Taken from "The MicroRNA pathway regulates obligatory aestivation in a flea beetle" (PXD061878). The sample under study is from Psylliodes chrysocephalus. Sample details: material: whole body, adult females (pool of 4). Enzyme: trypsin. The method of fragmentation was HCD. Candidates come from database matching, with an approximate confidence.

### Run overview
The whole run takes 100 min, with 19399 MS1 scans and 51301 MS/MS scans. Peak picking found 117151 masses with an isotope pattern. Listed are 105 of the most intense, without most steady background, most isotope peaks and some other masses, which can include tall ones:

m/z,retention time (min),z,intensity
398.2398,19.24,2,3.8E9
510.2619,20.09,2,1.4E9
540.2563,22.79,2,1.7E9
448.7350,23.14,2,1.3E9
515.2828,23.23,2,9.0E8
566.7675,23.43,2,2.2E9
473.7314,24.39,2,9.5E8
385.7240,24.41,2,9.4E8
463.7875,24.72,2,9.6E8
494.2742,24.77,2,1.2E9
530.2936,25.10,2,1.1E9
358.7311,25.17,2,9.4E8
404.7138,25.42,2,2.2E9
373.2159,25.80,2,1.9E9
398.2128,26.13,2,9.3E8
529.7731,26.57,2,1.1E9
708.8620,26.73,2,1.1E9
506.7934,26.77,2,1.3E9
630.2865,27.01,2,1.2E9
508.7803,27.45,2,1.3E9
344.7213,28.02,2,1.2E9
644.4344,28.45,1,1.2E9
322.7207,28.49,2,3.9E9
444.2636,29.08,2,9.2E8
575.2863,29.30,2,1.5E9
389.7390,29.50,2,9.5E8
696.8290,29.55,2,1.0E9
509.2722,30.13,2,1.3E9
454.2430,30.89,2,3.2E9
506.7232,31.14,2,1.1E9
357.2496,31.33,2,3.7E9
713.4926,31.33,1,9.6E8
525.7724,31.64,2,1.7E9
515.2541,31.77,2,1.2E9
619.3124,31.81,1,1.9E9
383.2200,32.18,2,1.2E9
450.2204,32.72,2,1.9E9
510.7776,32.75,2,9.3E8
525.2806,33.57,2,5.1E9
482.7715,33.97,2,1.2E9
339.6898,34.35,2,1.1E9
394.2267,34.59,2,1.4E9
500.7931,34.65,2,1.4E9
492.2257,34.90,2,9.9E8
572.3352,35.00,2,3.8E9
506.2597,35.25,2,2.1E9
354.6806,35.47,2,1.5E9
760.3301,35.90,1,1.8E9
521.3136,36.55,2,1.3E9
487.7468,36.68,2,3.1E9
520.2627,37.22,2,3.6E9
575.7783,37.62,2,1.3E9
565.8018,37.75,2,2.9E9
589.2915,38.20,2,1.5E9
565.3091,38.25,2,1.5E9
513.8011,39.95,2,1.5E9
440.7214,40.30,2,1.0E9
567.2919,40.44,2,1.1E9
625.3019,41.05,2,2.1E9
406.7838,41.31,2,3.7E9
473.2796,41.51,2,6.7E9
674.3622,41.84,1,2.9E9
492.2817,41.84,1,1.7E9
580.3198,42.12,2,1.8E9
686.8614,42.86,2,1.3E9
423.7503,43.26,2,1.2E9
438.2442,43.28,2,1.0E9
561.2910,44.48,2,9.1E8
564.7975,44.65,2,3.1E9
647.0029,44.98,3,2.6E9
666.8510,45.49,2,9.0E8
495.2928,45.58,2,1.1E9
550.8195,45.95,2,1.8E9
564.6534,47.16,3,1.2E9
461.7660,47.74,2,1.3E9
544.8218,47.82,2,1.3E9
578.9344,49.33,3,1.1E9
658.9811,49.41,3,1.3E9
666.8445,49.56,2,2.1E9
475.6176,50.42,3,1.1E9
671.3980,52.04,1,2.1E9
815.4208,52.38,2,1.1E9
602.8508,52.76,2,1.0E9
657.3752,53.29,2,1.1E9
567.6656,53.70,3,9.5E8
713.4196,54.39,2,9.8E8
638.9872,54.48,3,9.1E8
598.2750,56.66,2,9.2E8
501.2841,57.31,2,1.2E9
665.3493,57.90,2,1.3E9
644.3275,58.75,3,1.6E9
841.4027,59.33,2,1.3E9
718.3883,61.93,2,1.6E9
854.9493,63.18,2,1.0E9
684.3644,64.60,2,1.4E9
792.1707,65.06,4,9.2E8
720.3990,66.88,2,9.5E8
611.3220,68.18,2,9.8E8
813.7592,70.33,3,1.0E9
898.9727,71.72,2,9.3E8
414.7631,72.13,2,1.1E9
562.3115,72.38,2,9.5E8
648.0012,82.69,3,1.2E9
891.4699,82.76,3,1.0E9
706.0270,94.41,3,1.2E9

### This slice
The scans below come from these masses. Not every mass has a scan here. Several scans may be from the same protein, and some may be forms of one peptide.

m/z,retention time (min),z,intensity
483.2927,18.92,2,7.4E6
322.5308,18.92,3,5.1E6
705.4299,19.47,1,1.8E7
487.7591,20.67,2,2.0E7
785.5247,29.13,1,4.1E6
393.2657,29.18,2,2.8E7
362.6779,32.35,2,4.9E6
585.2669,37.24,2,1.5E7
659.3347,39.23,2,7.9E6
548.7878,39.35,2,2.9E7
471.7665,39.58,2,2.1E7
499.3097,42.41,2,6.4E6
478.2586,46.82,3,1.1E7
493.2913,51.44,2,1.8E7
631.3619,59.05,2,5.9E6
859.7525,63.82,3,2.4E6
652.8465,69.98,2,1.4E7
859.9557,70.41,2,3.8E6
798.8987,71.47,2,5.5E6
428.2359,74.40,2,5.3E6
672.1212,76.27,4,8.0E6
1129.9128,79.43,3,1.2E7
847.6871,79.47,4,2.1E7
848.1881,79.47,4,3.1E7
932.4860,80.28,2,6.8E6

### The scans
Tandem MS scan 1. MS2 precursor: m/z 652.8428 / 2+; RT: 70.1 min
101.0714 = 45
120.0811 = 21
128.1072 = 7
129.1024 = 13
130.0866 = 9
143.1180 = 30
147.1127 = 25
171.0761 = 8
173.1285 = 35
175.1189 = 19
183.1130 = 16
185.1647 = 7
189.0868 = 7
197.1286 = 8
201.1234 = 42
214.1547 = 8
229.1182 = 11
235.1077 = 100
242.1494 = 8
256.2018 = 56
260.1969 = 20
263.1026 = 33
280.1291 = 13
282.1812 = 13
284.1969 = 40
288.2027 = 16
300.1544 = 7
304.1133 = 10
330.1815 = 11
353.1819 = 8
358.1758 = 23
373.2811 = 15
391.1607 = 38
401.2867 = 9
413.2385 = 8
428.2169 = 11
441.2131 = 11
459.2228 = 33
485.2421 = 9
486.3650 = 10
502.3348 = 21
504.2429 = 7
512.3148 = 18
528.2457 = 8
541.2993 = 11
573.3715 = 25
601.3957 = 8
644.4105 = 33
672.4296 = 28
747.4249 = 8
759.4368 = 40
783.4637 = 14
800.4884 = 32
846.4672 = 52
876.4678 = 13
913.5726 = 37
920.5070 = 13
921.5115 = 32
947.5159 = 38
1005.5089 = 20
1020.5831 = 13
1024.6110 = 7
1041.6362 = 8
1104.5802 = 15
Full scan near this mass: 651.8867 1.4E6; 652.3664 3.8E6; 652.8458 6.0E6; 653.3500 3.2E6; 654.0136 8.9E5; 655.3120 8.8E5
Ranked matches: {"[-17.0265]-QFVTSDAATIIR": "90%"}
Protein: T-complex protein 1 subunit theta (PSYICH_LOCUS4085, A0A9P0CHY5)
What each peak is: y1 at 175.1189; y2 at 288.2027; y3 at 401.2867; y4 at 502.3348; y5 at 573.3715; y6 at 644.4105; y7 at 759.4368; y8 at 846.4672; y9 at 947.5159; b3 at 358.1758; b4 at 459.2228; b4-H2O at 441.2131; b5-H2O at 528.2457; a3 at 330.1815; int(TSD) at 304.1133; imm(Q) at 101.0714; imm(F) at 120.0811
Likely interfering peptide: DFQLQADIILK (2+, m/z 652.37): y1 at 147.1127; y2 at 260.1969; b2 at 263.1026; y3 at 373.2811; b3 at 391.1607; y4 at 486.3650; b4 at 504.2429; y5 at 601.3957; y6 at 672.4296; y7 at 800.4884; y8 at 913.5726; y9 at 1041.6362

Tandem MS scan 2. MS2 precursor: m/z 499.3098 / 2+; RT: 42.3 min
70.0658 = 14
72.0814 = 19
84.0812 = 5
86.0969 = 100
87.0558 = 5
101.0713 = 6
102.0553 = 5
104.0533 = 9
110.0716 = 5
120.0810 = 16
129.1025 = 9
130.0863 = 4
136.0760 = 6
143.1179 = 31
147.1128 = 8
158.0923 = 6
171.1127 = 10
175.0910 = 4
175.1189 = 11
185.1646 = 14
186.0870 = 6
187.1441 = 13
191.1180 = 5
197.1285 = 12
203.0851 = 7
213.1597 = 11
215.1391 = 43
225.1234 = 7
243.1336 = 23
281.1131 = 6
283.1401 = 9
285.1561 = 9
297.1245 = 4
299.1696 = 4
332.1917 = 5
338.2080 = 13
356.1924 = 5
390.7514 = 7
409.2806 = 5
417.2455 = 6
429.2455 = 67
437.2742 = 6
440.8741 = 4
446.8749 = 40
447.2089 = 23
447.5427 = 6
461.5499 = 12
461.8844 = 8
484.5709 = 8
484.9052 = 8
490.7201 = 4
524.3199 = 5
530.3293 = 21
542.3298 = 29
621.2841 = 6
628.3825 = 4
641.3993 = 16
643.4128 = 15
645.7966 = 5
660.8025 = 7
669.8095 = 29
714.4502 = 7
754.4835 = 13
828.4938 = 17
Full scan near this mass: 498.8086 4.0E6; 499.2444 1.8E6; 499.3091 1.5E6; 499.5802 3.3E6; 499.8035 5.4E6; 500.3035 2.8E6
Ranked matches: {"ELLVLPGQK as its M+1 isotope": "99%"}
Protein: Ig-like domain-containing protein (PSYICH_LOCUS14479, A0A9P0D8U2)
What each peak is: y1 at 147.1128; y3 at 332.1917; y4 at 429.2455; y5 at 542.3298; y6 at 641.3993; y7 at 754.4835; b2 at 243.1336; y1-H2O at 129.1025; y1-NH3 at 130.0863; b2-H2O at 225.1234; b3-H2O at 338.2080; b4-H2O at 437.2742; a1 at 102.0553; a2 at 215.1391; int(GQ-CO) at 158.0923; int(LV-CO) at 185.1646; int(GQ) at 186.0870; int(LV) at 213.1597; int(PGQ) at 283.1401; imm(P) at 70.0658; imm(V) at 72.0814; imm(K-NH3) at 84.0812; imm(L/I) at 86.0969; imm(Q) at 101.0713

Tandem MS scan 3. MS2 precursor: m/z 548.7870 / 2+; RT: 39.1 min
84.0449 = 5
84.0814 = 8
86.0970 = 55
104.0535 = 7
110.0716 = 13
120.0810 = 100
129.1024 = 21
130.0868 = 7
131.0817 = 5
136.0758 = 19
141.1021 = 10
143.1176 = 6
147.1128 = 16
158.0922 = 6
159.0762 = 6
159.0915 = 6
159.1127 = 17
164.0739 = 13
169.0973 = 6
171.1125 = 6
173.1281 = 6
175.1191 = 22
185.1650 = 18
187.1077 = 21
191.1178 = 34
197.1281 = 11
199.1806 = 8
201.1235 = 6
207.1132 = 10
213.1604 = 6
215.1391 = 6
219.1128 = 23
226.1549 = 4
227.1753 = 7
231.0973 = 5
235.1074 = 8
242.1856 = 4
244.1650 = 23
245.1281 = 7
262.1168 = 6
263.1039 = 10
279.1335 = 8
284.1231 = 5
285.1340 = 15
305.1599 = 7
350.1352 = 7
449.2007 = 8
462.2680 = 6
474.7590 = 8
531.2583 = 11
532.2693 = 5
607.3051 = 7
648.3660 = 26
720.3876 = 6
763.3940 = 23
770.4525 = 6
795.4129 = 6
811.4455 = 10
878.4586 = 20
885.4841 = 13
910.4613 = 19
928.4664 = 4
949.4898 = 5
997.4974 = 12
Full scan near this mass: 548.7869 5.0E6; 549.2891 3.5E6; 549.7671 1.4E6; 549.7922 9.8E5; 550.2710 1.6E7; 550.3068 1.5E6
Ranked matches: {"FASALESFPK": "95%"}
Protein: T-complex protein 1 subunit theta (PSYICH_LOCUS4085, A0A9P0CHY5)
What each peak is: y1 at 147.1128; y2 at 244.1650; y5 at 607.3051; y6 at 720.3876; y8 at 878.4586; y9 at 949.4898; b2 at 219.1128; y1-H2O at 129.1024; y1-NH3 at 130.0868; y2-H2O at 226.1549; a2 at 191.1178; imm(E-H2O) at 84.0449; imm(K-NH3) at 84.0814; imm(L/I) at 86.0970; imm(F) at 120.0810
Likely interfering peptide: VSFDVSSSLR (2+, m/z 548.79): y1 at 175.1191; b2 at 187.1077; b4 at 449.2007; y4 at 462.2680; y6 at 648.3660; y7 at 763.3940; y8 at 910.4613; y9 at 997.4974

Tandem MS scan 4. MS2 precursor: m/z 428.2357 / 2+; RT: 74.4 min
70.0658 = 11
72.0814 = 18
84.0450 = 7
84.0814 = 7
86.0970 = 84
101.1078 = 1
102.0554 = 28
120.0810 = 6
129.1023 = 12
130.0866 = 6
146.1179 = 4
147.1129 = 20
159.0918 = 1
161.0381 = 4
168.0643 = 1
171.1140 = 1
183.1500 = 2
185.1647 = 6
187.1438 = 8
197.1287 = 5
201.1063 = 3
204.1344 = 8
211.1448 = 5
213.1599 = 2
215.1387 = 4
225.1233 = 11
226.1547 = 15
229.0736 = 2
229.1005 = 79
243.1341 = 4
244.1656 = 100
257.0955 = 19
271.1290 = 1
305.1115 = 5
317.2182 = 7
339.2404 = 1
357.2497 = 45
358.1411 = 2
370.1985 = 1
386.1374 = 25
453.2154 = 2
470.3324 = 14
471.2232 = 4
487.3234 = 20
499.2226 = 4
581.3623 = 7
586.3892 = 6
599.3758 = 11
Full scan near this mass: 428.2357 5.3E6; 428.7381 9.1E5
Ranked matches: {"C[+39.9949]LEILPK": "75%"}
Protein: T-complex protein 1 subunit theta (PSYICH_LOCUS4085, A0A9P0CHY5), if the peptide is right
What each peak is: y1 at 147.1129; y2 at 244.1656; y3 at 357.2497; y4 at 470.3324; y5 at 599.3758; b2 at 257.0955; b3 at 386.1374; b4 at 499.2226; y1-H2O at 129.1023; y1-NH3 at 130.0866; y2-H2O at 226.1547; y3-H2O at 339.2404; y5-H2O at 581.3623; a2 at 229.1005; a3 at 358.1411; int(LP-CO) at 183.1500; int(LP) at 211.1448; int(LE-CO) at 215.1387; int(LE-H2O) at 225.1233; int(LE) at 243.1341; imm(P) at 70.0658; imm(E-H2O) at 84.0450; imm(K-NH3) at 84.0814; imm(L/I) at 86.0970; imm(K) at 101.1078; imm(E) at 102.0554

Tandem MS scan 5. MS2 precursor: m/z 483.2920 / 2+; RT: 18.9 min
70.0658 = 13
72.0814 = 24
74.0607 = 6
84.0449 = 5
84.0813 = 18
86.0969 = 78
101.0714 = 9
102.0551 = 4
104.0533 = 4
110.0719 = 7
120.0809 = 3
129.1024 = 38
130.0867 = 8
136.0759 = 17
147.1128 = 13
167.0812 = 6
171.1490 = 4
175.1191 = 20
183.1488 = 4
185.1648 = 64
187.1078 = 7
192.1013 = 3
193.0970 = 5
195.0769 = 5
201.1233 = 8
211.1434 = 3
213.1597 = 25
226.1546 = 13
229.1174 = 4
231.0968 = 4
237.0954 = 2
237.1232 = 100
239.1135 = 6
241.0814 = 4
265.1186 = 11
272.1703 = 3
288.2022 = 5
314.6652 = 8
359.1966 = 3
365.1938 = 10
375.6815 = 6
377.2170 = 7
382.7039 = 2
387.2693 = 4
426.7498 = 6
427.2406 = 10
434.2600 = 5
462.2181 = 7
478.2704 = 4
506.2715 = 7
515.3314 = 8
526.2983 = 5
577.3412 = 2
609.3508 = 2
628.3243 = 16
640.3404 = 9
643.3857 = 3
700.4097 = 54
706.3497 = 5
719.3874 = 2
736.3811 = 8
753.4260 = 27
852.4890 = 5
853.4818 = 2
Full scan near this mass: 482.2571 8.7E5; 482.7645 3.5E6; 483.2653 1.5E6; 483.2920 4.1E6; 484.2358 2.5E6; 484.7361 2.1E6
Ranked matches: {"LVINHIEK": "99%"}
Protein: T-complex protein 1 subunit theta (PSYICH_LOCUS4085, A0A9P0CHY5)
What each peak is: y1 at 147.1128; y4 at 526.2983; y5 at 640.3404; y6 at 753.4260; y6^2+ at 377.2170; y7 at 852.4890; y7^2+ at 426.7498; b2 at 213.1597; b5 at 577.3412; y1-H2O at 129.1024; y1-NH3 at 130.0867; a2 at 185.1648; int(INH) at 365.1938; imm(V) at 72.0814; imm(E-H2O) at 84.0449; imm(K-NH3) at 84.0813; imm(L/I) at 86.0969; imm(E) at 102.0551; imm(H) at 110.0719

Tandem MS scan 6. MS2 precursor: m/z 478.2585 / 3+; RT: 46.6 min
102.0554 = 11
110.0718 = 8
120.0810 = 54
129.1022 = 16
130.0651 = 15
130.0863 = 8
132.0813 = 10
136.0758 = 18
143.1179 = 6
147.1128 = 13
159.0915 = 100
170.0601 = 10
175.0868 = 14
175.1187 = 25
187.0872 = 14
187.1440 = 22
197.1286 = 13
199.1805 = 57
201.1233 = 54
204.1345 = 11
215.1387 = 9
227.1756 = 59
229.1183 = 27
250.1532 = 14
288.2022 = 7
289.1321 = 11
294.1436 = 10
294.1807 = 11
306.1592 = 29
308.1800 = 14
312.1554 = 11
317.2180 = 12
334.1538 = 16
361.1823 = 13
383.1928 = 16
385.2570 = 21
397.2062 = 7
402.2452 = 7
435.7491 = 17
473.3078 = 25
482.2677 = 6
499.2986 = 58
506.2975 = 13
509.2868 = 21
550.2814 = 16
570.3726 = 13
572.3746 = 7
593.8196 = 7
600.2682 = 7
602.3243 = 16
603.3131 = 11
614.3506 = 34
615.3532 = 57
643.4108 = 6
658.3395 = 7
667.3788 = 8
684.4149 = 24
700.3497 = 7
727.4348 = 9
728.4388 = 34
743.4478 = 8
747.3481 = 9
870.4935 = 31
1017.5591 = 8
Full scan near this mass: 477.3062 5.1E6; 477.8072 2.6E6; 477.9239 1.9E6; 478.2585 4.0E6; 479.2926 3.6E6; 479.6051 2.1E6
Ranked matches: no peptide assigned

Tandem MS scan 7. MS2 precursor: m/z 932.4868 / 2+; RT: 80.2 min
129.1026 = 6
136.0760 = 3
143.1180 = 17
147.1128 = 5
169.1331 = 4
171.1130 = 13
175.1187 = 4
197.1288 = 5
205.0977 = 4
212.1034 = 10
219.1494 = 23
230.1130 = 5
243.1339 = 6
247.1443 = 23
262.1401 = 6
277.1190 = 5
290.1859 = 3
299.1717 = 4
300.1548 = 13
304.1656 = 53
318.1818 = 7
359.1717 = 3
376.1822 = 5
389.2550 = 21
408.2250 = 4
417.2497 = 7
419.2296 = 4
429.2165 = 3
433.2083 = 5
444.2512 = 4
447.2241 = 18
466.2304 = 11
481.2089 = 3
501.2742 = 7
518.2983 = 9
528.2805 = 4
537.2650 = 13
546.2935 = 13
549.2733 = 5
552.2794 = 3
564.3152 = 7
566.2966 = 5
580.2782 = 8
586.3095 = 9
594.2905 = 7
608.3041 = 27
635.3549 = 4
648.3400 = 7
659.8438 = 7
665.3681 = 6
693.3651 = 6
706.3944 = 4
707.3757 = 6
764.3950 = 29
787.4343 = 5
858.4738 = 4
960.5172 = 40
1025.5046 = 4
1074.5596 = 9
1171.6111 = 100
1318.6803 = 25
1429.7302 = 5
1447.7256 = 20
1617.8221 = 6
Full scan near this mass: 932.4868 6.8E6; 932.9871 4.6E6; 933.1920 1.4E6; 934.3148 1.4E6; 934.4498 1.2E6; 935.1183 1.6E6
Ranked matches: {"VFGIEFPNPVGVAAGFDK": "99%"}
Protein: Dihydroorotate dehydrogenase (quinone), mitochondrial (PSYICH_LOCUS7770, A0A9P0CXU7)
What each peak is: y1 at 147.1128; y2 at 262.1401; y4 at 466.2304; y5 at 537.2650; y6 at 608.3041; y7 at 707.3757; y8 at 764.3950; y10 at 960.5172; y11 at 1074.5596; y12 at 1171.6111; y12^2+ at 586.3095; y13 at 1318.6803; y13^2+ at 659.8438; y14 at 1447.7256; y16 at 1617.8221; b2 at 247.1443; b3 at 304.1656; b4 at 417.2497; b5 at 546.2935; b6 at 693.3651; y1-H2O at 129.1026; b5-H2O at 528.2805; a2 at 219.1494; a4 at 389.2550; a5 at 518.2983; a6 at 665.3681; int(GI-CO) at 143.1180; int(PV-CO) at 169.1331; int(GI) at 171.1130; int(PV) at 197.1288; int(FG) at 205.0977; int(PN) at 212.1034; int(IE) at 243.1339; int(EF) at 277.1190; int(GVAA) at 299.1717; int(GIE) at 300.1548; int(FGI) at 318.1818; int(FPN) at 359.1717; int(PNPV) at 408.2250; int(FGIE) at 447.2241; int(PNPVGV) at 564.3152

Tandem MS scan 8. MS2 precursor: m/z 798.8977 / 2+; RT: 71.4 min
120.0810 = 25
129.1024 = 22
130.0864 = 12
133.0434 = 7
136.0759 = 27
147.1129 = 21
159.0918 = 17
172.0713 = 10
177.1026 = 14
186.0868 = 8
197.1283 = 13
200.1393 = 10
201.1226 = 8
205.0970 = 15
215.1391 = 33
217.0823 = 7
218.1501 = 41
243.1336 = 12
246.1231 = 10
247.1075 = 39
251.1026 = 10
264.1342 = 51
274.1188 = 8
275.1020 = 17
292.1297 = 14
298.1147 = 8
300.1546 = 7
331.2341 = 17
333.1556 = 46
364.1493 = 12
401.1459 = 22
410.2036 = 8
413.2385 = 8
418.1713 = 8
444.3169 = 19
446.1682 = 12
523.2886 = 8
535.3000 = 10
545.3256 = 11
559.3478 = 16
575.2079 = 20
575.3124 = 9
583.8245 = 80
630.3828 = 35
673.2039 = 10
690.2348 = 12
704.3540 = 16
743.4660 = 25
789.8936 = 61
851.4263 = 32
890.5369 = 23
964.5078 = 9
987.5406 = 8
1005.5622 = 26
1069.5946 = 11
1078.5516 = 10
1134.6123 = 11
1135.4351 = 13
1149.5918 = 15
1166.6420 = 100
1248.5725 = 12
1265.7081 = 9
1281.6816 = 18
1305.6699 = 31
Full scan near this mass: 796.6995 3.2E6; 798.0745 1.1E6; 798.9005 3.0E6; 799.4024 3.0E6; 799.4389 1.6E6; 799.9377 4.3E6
Ranked matches: {"QYGNEDFLADLIAK": "99%"}
Protein: T-complex protein 1 subunit theta (PSYICH_LOCUS4085, A0A9P0CHY5)
What each peak is: y1 at 147.1129; y2 at 218.1501; y3 at 331.2341; y4 at 444.3169; y5 at 559.3478; y6 at 630.3828; y7 at 743.4660; y8 at 890.5369; y9 at 1005.5622; y10 at 1134.6123; y12 at 1305.6699; b2 at 292.1297; y1-H2O at 129.1024; y1-NH3 at 130.0864; y2-H2O at 200.1393; y2-NH3 at 201.1226; b2-H2O at 274.1188; b2-NH3 at 275.1020; b4-NH3 at 446.1682; b5-NH3 at 575.2079; b6-NH3 at 690.2348; a2 at 264.1342; prec-H2O^2+ at 789.8936; int(GN) at 172.0713; int(LAD) at 300.1546; int(LADL) at 413.2385; imm(F) at 120.0810; imm(Y) at 136.0759

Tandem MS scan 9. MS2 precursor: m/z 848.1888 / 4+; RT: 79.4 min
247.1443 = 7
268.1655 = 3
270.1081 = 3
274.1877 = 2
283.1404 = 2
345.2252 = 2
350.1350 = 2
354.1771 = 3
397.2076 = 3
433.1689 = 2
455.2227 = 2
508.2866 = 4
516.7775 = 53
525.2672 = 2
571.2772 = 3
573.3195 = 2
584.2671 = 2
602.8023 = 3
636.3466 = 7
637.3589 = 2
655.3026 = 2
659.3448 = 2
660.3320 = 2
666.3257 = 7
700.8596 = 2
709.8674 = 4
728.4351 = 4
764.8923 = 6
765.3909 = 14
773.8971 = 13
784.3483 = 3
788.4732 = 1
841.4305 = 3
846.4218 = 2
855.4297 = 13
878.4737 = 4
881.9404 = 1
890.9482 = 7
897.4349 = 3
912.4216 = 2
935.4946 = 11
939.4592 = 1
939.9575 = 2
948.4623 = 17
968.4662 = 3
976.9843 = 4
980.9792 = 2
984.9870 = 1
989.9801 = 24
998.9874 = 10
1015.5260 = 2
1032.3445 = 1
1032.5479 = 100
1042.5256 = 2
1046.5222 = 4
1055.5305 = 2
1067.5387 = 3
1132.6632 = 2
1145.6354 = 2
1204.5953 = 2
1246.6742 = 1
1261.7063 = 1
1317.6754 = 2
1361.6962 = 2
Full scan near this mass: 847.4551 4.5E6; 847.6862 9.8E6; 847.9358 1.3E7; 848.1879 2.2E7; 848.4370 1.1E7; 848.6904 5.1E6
Ranked matches: {"FVPGAGATEAELAVHLTQYADTLPGLEQYAVR as its M+2 isotope": "90%"}
Protein: T-complex protein 1 subunit theta (PSYICH_LOCUS4085, A0A9P0CHY5)
What each peak is: y2 at 274.1877; y3 at 345.2252; y4 at 508.2866; y5 at 636.3466; y6 at 765.3909; y7 at 878.4737; y8 at 935.4946; y9 at 1032.5479; y9^2+ at 516.7775; y10 at 1145.6354; y10^2+ at 573.3195; y11 at 1246.6742; y12 at 1361.6962; b2 at 247.1443; int(LPG) at 268.1655; int(PGAG) at 283.1404; int(YAD) at 350.1350; int(PGAGA) at 354.1771; int(PGLE) at 397.2076; int(PGAGAT) at 455.2227; int(PGLEQ) at 525.2672

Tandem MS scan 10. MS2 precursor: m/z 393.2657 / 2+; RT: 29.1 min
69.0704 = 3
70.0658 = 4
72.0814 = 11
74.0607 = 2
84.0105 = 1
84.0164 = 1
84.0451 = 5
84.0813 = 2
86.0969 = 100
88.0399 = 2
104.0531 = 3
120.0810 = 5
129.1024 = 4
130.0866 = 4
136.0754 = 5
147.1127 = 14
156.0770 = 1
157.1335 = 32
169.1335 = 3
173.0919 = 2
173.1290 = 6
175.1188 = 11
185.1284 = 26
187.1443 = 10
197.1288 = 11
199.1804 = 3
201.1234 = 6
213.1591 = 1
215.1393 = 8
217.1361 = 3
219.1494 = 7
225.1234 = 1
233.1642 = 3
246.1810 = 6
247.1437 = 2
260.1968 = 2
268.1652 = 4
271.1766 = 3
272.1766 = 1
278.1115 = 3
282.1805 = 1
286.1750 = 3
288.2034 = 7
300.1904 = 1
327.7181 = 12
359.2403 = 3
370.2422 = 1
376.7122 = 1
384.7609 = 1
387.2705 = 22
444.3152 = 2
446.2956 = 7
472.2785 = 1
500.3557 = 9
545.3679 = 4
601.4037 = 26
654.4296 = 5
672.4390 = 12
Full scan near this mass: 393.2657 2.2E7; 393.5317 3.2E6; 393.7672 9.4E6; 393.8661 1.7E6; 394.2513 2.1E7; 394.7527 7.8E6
Ranked matches: {"IATIVIR": "95%"}
Protein: T-complex protein 1 subunit theta (PSYICH_LOCUS4085, A0A9P0CHY5)
What each peak is: y1 at 175.1188; y2 at 288.2034; y3 at 387.2705; y4 at 500.3557; y5 at 601.4037; y6 at 672.4390; b2 at 185.1284; b3 at 286.1750; y2-NH3 at 271.1766; y3-NH3 at 370.2422; y6-H2O at 654.4296; y6-H2O^2+ at 327.7181; b3-H2O at 268.1652; a2 at 157.1335; int(AT) at 173.0919; int(TI-CO) at 187.1443; int(TI-H2O) at 197.1288; int(IV) at 213.1591; int(TI) at 215.1393; imm(V) at 72.0814; imm(T) at 74.0607; imm(L/I) at 86.0969

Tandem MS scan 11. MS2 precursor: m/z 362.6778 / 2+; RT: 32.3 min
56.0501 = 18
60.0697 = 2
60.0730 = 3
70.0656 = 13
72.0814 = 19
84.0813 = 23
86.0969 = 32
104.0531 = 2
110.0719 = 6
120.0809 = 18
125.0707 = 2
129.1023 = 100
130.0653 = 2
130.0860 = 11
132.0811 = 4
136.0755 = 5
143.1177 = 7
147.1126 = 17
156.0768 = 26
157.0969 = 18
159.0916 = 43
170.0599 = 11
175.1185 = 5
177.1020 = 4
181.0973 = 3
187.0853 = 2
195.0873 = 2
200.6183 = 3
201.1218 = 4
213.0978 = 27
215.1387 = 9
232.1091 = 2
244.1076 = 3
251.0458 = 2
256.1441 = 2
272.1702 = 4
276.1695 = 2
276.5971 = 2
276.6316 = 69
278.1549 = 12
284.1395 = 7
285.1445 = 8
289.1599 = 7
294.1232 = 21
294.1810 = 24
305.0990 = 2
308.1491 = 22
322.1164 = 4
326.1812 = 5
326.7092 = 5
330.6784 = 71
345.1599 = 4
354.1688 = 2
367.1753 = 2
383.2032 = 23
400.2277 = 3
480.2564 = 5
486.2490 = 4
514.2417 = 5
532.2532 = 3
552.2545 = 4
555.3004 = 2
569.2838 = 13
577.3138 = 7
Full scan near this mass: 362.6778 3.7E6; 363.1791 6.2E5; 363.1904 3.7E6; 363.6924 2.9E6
Ranked matches: none found

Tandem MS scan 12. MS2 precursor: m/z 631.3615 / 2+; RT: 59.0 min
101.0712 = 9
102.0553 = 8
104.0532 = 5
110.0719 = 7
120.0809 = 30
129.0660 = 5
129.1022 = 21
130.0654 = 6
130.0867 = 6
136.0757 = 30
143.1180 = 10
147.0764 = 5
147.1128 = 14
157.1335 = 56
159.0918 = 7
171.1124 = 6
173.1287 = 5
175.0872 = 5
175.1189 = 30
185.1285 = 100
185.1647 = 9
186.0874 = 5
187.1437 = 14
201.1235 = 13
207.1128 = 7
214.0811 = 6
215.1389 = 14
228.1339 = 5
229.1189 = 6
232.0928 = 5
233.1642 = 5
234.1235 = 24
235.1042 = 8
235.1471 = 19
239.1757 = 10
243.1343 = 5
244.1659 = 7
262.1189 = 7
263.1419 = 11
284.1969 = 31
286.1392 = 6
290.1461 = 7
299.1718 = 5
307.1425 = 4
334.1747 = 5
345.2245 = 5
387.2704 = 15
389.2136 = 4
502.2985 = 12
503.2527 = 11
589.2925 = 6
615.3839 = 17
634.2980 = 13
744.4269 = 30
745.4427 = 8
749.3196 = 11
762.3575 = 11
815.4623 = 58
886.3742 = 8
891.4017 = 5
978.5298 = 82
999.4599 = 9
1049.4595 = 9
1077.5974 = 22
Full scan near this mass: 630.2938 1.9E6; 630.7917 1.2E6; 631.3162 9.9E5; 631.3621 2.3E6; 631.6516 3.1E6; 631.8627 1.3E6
Ranked matches: {"ALVYAELDLVR": "99%"}
Protein: Ig-like domain-containing protein (PSYICH_LOCUS14479, A0A9P0D8U2)
What each peak is: y1 at 175.1189; y3 at 387.2704; y4 at 502.2985; y5 at 615.3839; y6 at 744.4269; y7 at 815.4623; y8 at 978.5298; y9 at 1077.5974; b2 at 185.1285; b3 at 284.1969; a2 at 157.1335; int(LD-CO) at 201.1235; int(EL-CO) at 215.1389; int(LD) at 229.1189; int(EL) at 243.1343; int(VYA) at 334.1747; imm(E) at 102.0553; imm(Y) at 136.0757

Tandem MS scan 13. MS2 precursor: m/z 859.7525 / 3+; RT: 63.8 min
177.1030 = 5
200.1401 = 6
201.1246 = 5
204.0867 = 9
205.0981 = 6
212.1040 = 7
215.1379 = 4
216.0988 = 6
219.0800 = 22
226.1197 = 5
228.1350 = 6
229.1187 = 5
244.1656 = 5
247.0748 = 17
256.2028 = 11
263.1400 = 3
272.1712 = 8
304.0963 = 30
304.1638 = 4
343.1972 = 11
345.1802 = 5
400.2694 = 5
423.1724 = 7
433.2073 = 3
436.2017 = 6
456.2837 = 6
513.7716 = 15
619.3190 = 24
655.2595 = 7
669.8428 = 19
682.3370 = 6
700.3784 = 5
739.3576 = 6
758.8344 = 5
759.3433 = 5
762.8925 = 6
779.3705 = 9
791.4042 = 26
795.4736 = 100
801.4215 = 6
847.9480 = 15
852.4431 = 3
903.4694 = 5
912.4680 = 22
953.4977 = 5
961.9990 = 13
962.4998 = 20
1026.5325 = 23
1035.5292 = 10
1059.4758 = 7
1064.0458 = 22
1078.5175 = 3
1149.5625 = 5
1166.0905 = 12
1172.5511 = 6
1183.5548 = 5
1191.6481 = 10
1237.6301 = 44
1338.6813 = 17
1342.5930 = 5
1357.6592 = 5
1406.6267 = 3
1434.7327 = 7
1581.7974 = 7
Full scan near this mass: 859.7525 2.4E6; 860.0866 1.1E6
Ranked matches: {"DMGFGFVEIGSVTPNPQTGNEKPR": "99%"}
Protein: Dihydroorotate dehydrogenase (quinone), mitochondrial (PSYICH_LOCUS7770, A0A9P0CXU7)
What each peak is: y2 at 272.1712; y3 at 400.2694; y6 at 700.3784; y7 at 801.4215; y9 at 1026.5325; y9^2+ at 513.7716; y11 at 1237.6301; y11^2+ at 619.3190; y12 at 1338.6813; y12^2+ at 669.8428; y14^2+ at 762.8925; y15 at 1581.7974; y15^2+ at 791.4042; y16^2+ at 847.9480; y17^2+ at 912.4680; y18^2+ at 961.9990; y19^2+ at 1035.5292; y20^2+ at 1064.0458; y22^2+ at 1166.0905; b2 at 247.0748; b3 at 304.0963; b6 at 655.2595; y17-H2O^2+ at 903.4694; a2 at 219.0800; int(GF-CO) at 177.1030; int(VT) at 201.1246; int(GF) at 205.0981; int(PN) at 212.1040; int(PQ) at 226.1197; int(VE) at 229.1187; int(GFV) at 304.1638; int(GSVT) at 345.1802; int(GFVE) at 433.2073; y18^2+ 13C at 962.4998

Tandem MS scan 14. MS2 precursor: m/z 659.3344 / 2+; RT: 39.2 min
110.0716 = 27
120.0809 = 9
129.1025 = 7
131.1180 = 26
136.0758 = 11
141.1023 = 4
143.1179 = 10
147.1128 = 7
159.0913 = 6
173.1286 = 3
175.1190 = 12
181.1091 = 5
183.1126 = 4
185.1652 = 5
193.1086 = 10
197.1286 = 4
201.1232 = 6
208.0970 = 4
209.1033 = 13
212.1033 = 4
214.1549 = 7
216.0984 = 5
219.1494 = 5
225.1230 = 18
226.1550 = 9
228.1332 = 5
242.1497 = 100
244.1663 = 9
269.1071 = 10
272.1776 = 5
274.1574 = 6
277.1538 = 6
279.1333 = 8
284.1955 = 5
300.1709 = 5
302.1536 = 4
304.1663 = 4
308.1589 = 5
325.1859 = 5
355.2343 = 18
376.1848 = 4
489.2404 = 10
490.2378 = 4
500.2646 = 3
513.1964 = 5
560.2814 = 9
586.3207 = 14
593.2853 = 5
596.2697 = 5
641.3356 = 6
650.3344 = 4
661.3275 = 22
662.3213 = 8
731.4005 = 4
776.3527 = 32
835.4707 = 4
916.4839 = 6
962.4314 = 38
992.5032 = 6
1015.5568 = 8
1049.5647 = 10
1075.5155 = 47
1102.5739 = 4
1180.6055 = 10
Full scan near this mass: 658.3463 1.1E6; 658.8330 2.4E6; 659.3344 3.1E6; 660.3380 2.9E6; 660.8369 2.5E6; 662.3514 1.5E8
Ranked matches: {"LQIWDTAGQER as its M+1 isotope": "90%"}
Protein: Ras-related protein Rab-1A (PSYICH_LOCUS10972, A0A9P0GD10)
What each peak is: y1 at 175.1190; y4 at 489.2404; y5 at 560.2814; y6 at 661.3275; y7 at 776.3527; y8 at 962.4314; y9 at 1075.5155; b2 at 242.1497; b3 at 355.2343; y10-H2O^2+ at 593.2853; b2-NH3 at 225.1230; a2 at 214.1549; int(IW-CO) at 272.1776; int(IW) at 300.1709; imm(W) at 159.0913

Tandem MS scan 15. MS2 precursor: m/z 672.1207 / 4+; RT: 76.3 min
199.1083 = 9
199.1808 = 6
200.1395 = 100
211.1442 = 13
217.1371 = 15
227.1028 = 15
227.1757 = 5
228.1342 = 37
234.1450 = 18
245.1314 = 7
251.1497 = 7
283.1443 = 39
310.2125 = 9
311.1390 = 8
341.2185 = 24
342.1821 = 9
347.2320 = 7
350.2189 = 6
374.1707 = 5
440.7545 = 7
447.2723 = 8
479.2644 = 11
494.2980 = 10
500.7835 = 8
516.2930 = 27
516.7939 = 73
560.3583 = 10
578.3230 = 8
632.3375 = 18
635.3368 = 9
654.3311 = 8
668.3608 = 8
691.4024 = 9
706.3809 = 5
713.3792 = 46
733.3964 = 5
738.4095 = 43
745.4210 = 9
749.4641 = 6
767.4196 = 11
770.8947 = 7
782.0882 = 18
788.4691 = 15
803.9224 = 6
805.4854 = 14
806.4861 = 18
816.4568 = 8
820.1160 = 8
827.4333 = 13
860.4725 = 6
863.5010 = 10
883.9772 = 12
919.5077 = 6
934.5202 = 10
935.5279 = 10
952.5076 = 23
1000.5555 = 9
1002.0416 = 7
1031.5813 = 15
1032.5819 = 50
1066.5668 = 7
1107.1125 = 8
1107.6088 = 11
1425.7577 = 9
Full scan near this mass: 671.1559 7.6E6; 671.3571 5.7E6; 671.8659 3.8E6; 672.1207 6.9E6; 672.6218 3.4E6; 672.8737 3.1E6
Ranked matches: {"NLIMPIVHLLDPEQAHNAAIFLSK as its M+1 isotope": "99%"}
Protein: Dihydroorotate dehydrogenase (quinone), mitochondrial (PSYICH_LOCUS7770, A0A9P0CXU7)
What each peak is: y2 at 234.1450; y3 at 347.2320; y4 at 494.2980; y7 at 749.4641; y8 at 863.5010; y9 at 1000.5555; y9^2+ at 500.7835; y13 at 1425.7577; y13^2+ at 713.3792; y14^2+ at 770.8947; y15^2+ at 827.4333; y16^2+ at 883.9772; y17^2+ at 952.5076; y17^3+ at 635.3368; y18^2+ at 1002.0416; y18^3+ at 668.3608; y20^2+ at 1107.1125; y20^3+ at 738.4095; y21^3+ at 782.0882; b2 at 228.1342; b3 at 341.2185; a2 at 200.1395; int(PE-CO) at 199.1083; int(LI-CO) at 199.1808; int(PI) at 211.1442; int(IM-CO) at 217.1371; int(PE) at 227.1028; int(LI) at 227.1757; int(IM) at 245.1314; int(HL) at 251.1497; int(PIV) at 310.2125; int(IVH) at 350.2189; int(PIVH) at 447.2723; int(HLLD) at 479.2644; int(PIVHL) at 560.3583; y20^2+ 13C at 1107.6088

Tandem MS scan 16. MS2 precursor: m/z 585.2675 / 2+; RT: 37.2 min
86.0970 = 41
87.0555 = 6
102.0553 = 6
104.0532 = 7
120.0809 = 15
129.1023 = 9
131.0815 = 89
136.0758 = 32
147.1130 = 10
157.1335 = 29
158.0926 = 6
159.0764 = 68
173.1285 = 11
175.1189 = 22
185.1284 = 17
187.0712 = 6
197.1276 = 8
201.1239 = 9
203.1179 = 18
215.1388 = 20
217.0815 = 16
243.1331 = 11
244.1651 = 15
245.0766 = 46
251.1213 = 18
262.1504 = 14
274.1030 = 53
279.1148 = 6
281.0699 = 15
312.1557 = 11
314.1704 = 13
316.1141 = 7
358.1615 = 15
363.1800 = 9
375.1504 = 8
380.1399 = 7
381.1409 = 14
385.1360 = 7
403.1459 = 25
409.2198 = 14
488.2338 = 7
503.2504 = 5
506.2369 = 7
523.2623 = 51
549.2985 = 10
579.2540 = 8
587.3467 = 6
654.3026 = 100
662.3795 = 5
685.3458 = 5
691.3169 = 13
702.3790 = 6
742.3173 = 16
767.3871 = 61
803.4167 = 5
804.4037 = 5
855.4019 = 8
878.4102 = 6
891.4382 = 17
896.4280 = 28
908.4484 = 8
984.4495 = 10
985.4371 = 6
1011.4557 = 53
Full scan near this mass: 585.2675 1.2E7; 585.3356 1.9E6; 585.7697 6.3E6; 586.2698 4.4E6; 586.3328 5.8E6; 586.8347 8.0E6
Ranked matches: {"SADELMNFSR": "99%"}
Protein: T-complex protein 1 subunit theta (PSYICH_LOCUS4085, A0A9P0CHY5)
What each peak is: y1 at 175.1189; y2 at 262.1504; y3 at 409.2198; y4 at 523.2623; y5 at 654.3026; y6 at 767.3871; y7 at 896.4280; y8 at 1011.4557; y8^2+ at 506.2369; b2 at 159.0764; b3 at 274.1030; b4 at 403.1459; y1-NH3 at 158.0926; y7-H2O at 878.4102; b4-H2O at 385.1360; a2 at 131.0815; a4 at 375.1504; int(AD) at 187.0712; int(EL-CO) at 215.1388; int(DE-CO) at 217.0815; int(EL) at 243.1331; int(DE) at 245.0766; int(ADE) at 316.1141; int(DEL) at 358.1615; imm(L/I) at 86.0970; imm(N) at 87.0555; imm(E) at 102.0553; imm(M) at 104.0532; imm(F) at 120.0809
Likely interfering peptide: AIEIYTDMGR (2+, m/z 584.79): b2 at 185.1284; b3 at 314.1704; y3 at 363.1800; y5 at 579.2540; y6 at 742.3173; y7 at 855.4019; y8 at 984.4495

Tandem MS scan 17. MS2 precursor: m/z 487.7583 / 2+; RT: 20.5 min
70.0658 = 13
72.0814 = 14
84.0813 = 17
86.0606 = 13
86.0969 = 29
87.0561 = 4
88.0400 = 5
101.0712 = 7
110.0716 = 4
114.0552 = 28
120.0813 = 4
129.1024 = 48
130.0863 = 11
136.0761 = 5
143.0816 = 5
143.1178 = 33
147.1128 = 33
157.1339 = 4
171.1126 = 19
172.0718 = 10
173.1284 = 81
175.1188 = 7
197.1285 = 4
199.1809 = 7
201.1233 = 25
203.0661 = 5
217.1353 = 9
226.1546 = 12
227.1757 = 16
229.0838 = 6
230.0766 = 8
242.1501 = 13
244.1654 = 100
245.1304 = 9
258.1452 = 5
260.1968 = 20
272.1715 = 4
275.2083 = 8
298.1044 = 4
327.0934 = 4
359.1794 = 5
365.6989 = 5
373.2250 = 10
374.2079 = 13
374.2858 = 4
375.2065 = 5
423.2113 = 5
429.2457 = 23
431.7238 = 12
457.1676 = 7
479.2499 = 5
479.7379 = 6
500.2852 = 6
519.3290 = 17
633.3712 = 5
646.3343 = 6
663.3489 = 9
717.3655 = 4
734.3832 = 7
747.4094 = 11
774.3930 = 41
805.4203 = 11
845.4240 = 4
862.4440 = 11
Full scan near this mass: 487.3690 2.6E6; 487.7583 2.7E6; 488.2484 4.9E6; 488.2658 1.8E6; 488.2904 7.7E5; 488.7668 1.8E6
Ranked matches: {"TVGATC[+57.0215]LPR": "98%"}
Protein: T-complex protein 1 subunit theta (PSYICH_LOCUS4085, A0A9P0CHY5)
What each peak is: y1 at 175.1188; y2 at 272.1715; y5 at 646.3343; y6 at 717.3655; y7 at 774.3930; b2 at 201.1233; b3 at 258.1452; a2 at 173.1284; prec-NH3^2+ at 479.2499; imm(P) at 70.0658; imm(V) at 72.0814; imm(L/I) at 86.0969

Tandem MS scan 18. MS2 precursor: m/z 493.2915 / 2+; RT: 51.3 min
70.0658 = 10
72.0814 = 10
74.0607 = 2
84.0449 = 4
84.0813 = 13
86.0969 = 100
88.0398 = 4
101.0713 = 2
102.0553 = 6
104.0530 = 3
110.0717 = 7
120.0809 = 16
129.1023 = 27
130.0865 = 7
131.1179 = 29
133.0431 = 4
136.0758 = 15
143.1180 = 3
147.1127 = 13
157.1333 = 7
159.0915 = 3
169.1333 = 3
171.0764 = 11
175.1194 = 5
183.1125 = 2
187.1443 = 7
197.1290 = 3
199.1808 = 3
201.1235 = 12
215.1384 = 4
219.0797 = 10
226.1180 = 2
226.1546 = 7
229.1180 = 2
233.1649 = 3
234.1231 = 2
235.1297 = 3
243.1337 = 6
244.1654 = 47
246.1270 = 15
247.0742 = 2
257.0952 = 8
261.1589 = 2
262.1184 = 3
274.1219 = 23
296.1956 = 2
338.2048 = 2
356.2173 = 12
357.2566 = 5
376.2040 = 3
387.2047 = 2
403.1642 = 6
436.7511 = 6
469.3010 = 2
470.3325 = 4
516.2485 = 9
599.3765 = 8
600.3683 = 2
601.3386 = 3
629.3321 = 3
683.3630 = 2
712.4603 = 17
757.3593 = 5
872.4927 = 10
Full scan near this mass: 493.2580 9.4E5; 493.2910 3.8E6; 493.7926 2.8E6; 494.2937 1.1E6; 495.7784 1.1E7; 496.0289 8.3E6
Ranked matches: {"LC[+57.0215]LELLPK": "99%"}
Protein: a variant or close relative of T-complex protein 1 subunit theta (PSYICH_LOCUS4085, A0A9P0CHY5)
What each peak is: y1 at 147.1127; y2 at 244.1654; y4 at 470.3325; y5 at 599.3765; y6 at 712.4603; y7 at 872.4927; y7^2+ at 436.7511; b2 at 274.1219; b3 at 387.2047; b4 at 516.2485; b5 at 629.3321; y1-H2O at 129.1023; y1-NH3 at 130.0865; y2-H2O at 226.1546; a2 at 246.1270; a5 at 601.3386; int(LE-CO) at 215.1384; int(LE) at 243.1337; int(LEL-H2O) at 338.2048; int(LEL) at 356.2173; int(C[+57.0215]LE) at 403.1642; int(LELL) at 469.3010; imm(P) at 70.0658; imm(E-H2O) at 84.0449; imm(K-NH3) at 84.0813; imm(L/I) at 86.0969; imm(E) at 102.0553; imm(C(cam)) at 133.0431

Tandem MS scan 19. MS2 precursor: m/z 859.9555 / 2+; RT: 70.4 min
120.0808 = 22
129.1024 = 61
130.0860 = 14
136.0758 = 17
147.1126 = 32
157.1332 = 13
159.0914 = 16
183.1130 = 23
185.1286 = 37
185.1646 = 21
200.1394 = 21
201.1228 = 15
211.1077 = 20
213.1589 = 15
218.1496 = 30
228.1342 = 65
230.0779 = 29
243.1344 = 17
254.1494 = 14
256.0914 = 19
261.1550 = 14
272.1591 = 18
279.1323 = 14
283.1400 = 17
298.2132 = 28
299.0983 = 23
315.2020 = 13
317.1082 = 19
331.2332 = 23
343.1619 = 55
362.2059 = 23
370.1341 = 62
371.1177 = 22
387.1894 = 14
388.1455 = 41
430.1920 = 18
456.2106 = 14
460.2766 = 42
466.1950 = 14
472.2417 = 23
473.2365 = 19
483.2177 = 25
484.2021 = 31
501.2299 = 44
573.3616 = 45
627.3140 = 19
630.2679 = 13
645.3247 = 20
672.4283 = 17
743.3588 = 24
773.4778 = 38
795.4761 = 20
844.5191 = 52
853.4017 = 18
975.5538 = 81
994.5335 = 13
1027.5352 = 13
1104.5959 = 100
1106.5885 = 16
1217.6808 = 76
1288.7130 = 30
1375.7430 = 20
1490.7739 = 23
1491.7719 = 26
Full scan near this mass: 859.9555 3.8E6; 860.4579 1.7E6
Ranked matches: {"INDSALEMATVIEIAK as its M+1 isotope": "99%"}
Protein: Ig-like domain-containing protein (PSYICH_LOCUS14479, A0A9P0D8U2)
What each peak is: y1 at 147.1126; y2 at 218.1496; y3 at 331.2332; y4 at 460.2766; y5 at 573.3616; y6 at 672.4283; y7 at 773.4778; y8 at 844.5191; y9 at 975.5538; y10 at 1104.5959; y11 at 1217.6808; y12 at 1288.7130; y13 at 1375.7430; y14 at 1490.7739; b2 at 228.1342; b3 at 343.1619; b4 at 430.1920; b5 at 501.2299; b7 at 743.3588; y1-H2O at 129.1024; y1-NH3 at 130.0860; y2-NH3 at 201.1228; b2-NH3 at 211.1077; b5-H2O at 483.2177; b5-NH3 at 484.2021; a2 at 200.1394; a5 at 473.2365; int(AL-CO) at 157.1332; int(AL) at 185.1286; int(VI-CO) at 185.1646; int(VI) at 213.1589; int(ND) at 230.0779; int(LE) at 243.1344; int(SAL-H2O) at 254.1494; int(SAL) at 272.1591; int(NDS-H2O) at 299.0983; int(NDS) at 317.1082; int(DSAL) at 387.1894; int(NDSA) at 388.1455; y14 13C at 1491.7719

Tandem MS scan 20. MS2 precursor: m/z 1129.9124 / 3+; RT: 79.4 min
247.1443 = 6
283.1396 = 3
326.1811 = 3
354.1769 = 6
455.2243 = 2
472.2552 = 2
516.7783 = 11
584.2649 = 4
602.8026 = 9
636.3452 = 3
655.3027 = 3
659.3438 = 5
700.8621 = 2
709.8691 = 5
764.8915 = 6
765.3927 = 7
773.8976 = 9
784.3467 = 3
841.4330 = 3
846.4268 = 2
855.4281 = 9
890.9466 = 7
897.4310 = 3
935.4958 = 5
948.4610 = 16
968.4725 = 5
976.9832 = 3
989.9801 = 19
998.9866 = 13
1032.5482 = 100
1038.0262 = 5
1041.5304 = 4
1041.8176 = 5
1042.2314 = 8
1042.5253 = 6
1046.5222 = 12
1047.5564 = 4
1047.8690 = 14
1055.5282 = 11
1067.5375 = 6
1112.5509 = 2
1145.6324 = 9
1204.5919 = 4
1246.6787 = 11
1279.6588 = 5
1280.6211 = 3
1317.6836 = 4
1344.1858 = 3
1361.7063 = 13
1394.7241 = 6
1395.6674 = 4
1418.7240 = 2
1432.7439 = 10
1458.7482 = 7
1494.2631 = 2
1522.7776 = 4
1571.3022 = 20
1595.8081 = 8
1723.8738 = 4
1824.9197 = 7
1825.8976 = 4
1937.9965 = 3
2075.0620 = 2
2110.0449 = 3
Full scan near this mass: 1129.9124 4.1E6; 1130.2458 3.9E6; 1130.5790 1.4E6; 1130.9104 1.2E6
Ranked matches: {"FVPGAGATEAELAVHLTQYADTLPGLEQYAVR": "99%"}
Protein: T-complex protein 1 subunit theta (PSYICH_LOCUS4085, A0A9P0CHY5)
What each peak is: y5 at 636.3452; y6 at 765.3927; y8 at 935.4958; y9 at 1032.5482; y9^2+ at 516.7783; y10 at 1145.6324; y11 at 1246.6787; y12 at 1361.7063; y13 at 1432.7439; y14 at 1595.8081; y15 at 1723.8738; y16 at 1824.9197; y17 at 1937.9965; y18 at 2075.0620; y18^2+ at 1038.0262; y23^2+ at 1279.6588; y24^2+ at 1344.1858; y25^2+ at 1394.7241; y27^2+ at 1458.7482; y28^2+ at 1494.2631; y29^2+ at 1522.7776; y30^2+ at 1571.3022; y30^3+ at 1047.8690; b2 at 247.1443; b5 at 472.2552; int(PGAG) at 283.1396; int(PGAGA) at 354.1769; int(PGAGAT) at 455.2243

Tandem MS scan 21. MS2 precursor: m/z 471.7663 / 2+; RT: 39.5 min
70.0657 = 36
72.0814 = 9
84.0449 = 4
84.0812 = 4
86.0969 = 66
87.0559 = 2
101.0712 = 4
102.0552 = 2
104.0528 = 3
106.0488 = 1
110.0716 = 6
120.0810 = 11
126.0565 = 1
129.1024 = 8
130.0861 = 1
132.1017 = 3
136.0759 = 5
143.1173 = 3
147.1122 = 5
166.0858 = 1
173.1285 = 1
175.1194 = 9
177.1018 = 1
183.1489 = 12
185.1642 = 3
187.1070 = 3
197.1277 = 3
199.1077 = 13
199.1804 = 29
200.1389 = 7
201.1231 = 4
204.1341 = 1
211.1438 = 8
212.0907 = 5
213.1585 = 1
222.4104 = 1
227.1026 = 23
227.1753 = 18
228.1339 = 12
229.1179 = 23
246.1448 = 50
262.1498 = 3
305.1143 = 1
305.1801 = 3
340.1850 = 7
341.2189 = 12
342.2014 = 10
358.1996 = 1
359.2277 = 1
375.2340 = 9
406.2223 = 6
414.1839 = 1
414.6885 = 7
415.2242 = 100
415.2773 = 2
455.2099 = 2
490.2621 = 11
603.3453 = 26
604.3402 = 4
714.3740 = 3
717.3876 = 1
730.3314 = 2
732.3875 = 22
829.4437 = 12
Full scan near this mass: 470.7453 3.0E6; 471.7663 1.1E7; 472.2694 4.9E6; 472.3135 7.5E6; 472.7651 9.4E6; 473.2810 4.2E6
Ranked matches: {"LPELDLSR": "99%"}
Protein: Ig-like domain-containing protein (PSYICH_LOCUS14479, A0A9P0D8U2)
What each peak is: y1 at 175.1194; y2 at 262.1498; y3 at 375.2340; y4 at 490.2621; y5 at 603.3453; y6 at 732.3875; y7 at 829.4437; y7^2+ at 415.2242; b2 at 211.1438; b3 at 340.1850; y6-H2O at 714.3740; y7-H2O^2+ at 406.2223; a2 at 183.1489; int(LS-CO) at 173.1285; int(PE-CO) at 199.1077; int(LS) at 201.1231; int(PE) at 227.1026; int(LD) at 229.1179; int(LDL) at 342.2014; int(PELD) at 455.2099; imm(P) at 70.0657; imm(E-H2O) at 84.0449; imm(L/I) at 86.0969; imm(E) at 102.0552

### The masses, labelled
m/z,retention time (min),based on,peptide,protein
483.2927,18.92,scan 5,LVINHIEK,T-complex protein 1 subunit theta (A0A9P0CHY5)
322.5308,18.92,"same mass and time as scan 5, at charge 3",LVINHIEK,T-complex protein 1 subunit theta (A0A9P0CHY5)
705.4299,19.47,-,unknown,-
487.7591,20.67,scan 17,TVGATC[+57.0215]LPR,T-complex protein 1 subunit theta (A0A9P0CHY5)
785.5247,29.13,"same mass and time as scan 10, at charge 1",IATIVIR,T-complex protein 1 subunit theta (A0A9P0CHY5)
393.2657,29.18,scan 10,IATIVIR,T-complex protein 1 subunit theta (A0A9P0CHY5)
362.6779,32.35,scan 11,unknown,-
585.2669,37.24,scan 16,SADELMNFSR,T-complex protein 1 subunit theta (A0A9P0CHY5)
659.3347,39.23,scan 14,LQIWDTAGQER as its M+1 isotope,Ras-related protein Rab-1A (A0A9P0GD10)
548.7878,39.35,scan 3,FASALESFPK,T-complex protein 1 subunit theta (A0A9P0CHY5)
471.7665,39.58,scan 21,LPELDLSR,Ig-like domain-containing protein (A0A9P0D8U2)
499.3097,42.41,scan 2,ELLVLPGQK as its M+1 isotope,Ig-like domain-containing protein (A0A9P0D8U2)
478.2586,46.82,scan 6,unknown,-
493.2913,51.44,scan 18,LC[+57.0215]LELLPK,a variant or close relative of T-complex protein 1 subunit theta (A0A9P0CHY5)
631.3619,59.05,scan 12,ALVYAELDLVR,Ig-like domain-containing protein (A0A9P0D8U2)
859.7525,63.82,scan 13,DMGFGFVEIGSVTPNPQTGNEKPR,"Dihydroorotate dehydrogenase (quinone), mitochondrial (A0A9P0CXU7)"
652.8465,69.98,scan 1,[-17.0265]-QFVTSDAATIIR,T-complex protein 1 subunit theta (A0A9P0CHY5)
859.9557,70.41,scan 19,INDSALEMATVIEIAK as its M+1 isotope,Ig-like domain-containing protein (A0A9P0D8U2)
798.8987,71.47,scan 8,QYGNEDFLADLIAK,T-complex protein 1 subunit theta (A0A9P0CHY5)
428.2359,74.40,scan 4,C[+39.9949]LEILPK (uncertain),"T-complex protein 1 subunit theta (A0A9P0CHY5), if the peptide is right"
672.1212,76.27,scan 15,NLIMPIVHLLDPEQAHNAAIFLSK as its M+1 isotope,"Dihydroorotate dehydrogenase (quinone), mitochondrial (A0A9P0CXU7)"
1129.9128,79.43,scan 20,FVPGAGATEAELAVHLTQYADTLPGLEQYAVR,T-complex protein 1 subunit theta (A0A9P0CHY5)
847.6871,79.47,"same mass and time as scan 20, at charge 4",FVPGAGATEAELAVHLTQYADTLPGLEQYAVR,T-complex protein 1 subunit theta (A0A9P0CHY5)
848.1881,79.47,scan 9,FVPGAGATEAELAVHLTQYADTLPGLEQYAVR as its M+2 isotope,T-complex protein 1 subunit theta (A0A9P0CHY5)
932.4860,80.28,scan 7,VFGIEFPNPVGVAAGFDK,"Dihydroorotate dehydrogenase (quinone), mitochondrial (A0A9P0CXU7)"

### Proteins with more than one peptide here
- Scans 1, 3, 5, 8, 9, 10, 16, 17, 18 and 20: 9 peptides of T-complex protein 1 subunit theta (PSYICH_LOCUS4085, A0A9P0CHY5) or of its close relatives. Scan 4 may belong here too.
- Scans 2, 12, 19 and 21: 4 peptides of Ig-like domain-containing protein (PSYICH_LOCUS14479, A0A9P0D8U2). These scans cover residues 12-20, 110-117, 155-170 and 437-447 of its 479 residues.
- Scans 7, 13 and 15: 3 peptides of Dihydroorotate dehydrogenase (quinone), mitochondrial (PSYICH_LOCUS7770, A0A9P0CXU7). These scans cover residues 34-57, 76-93 and 103-126 of its 380 residues.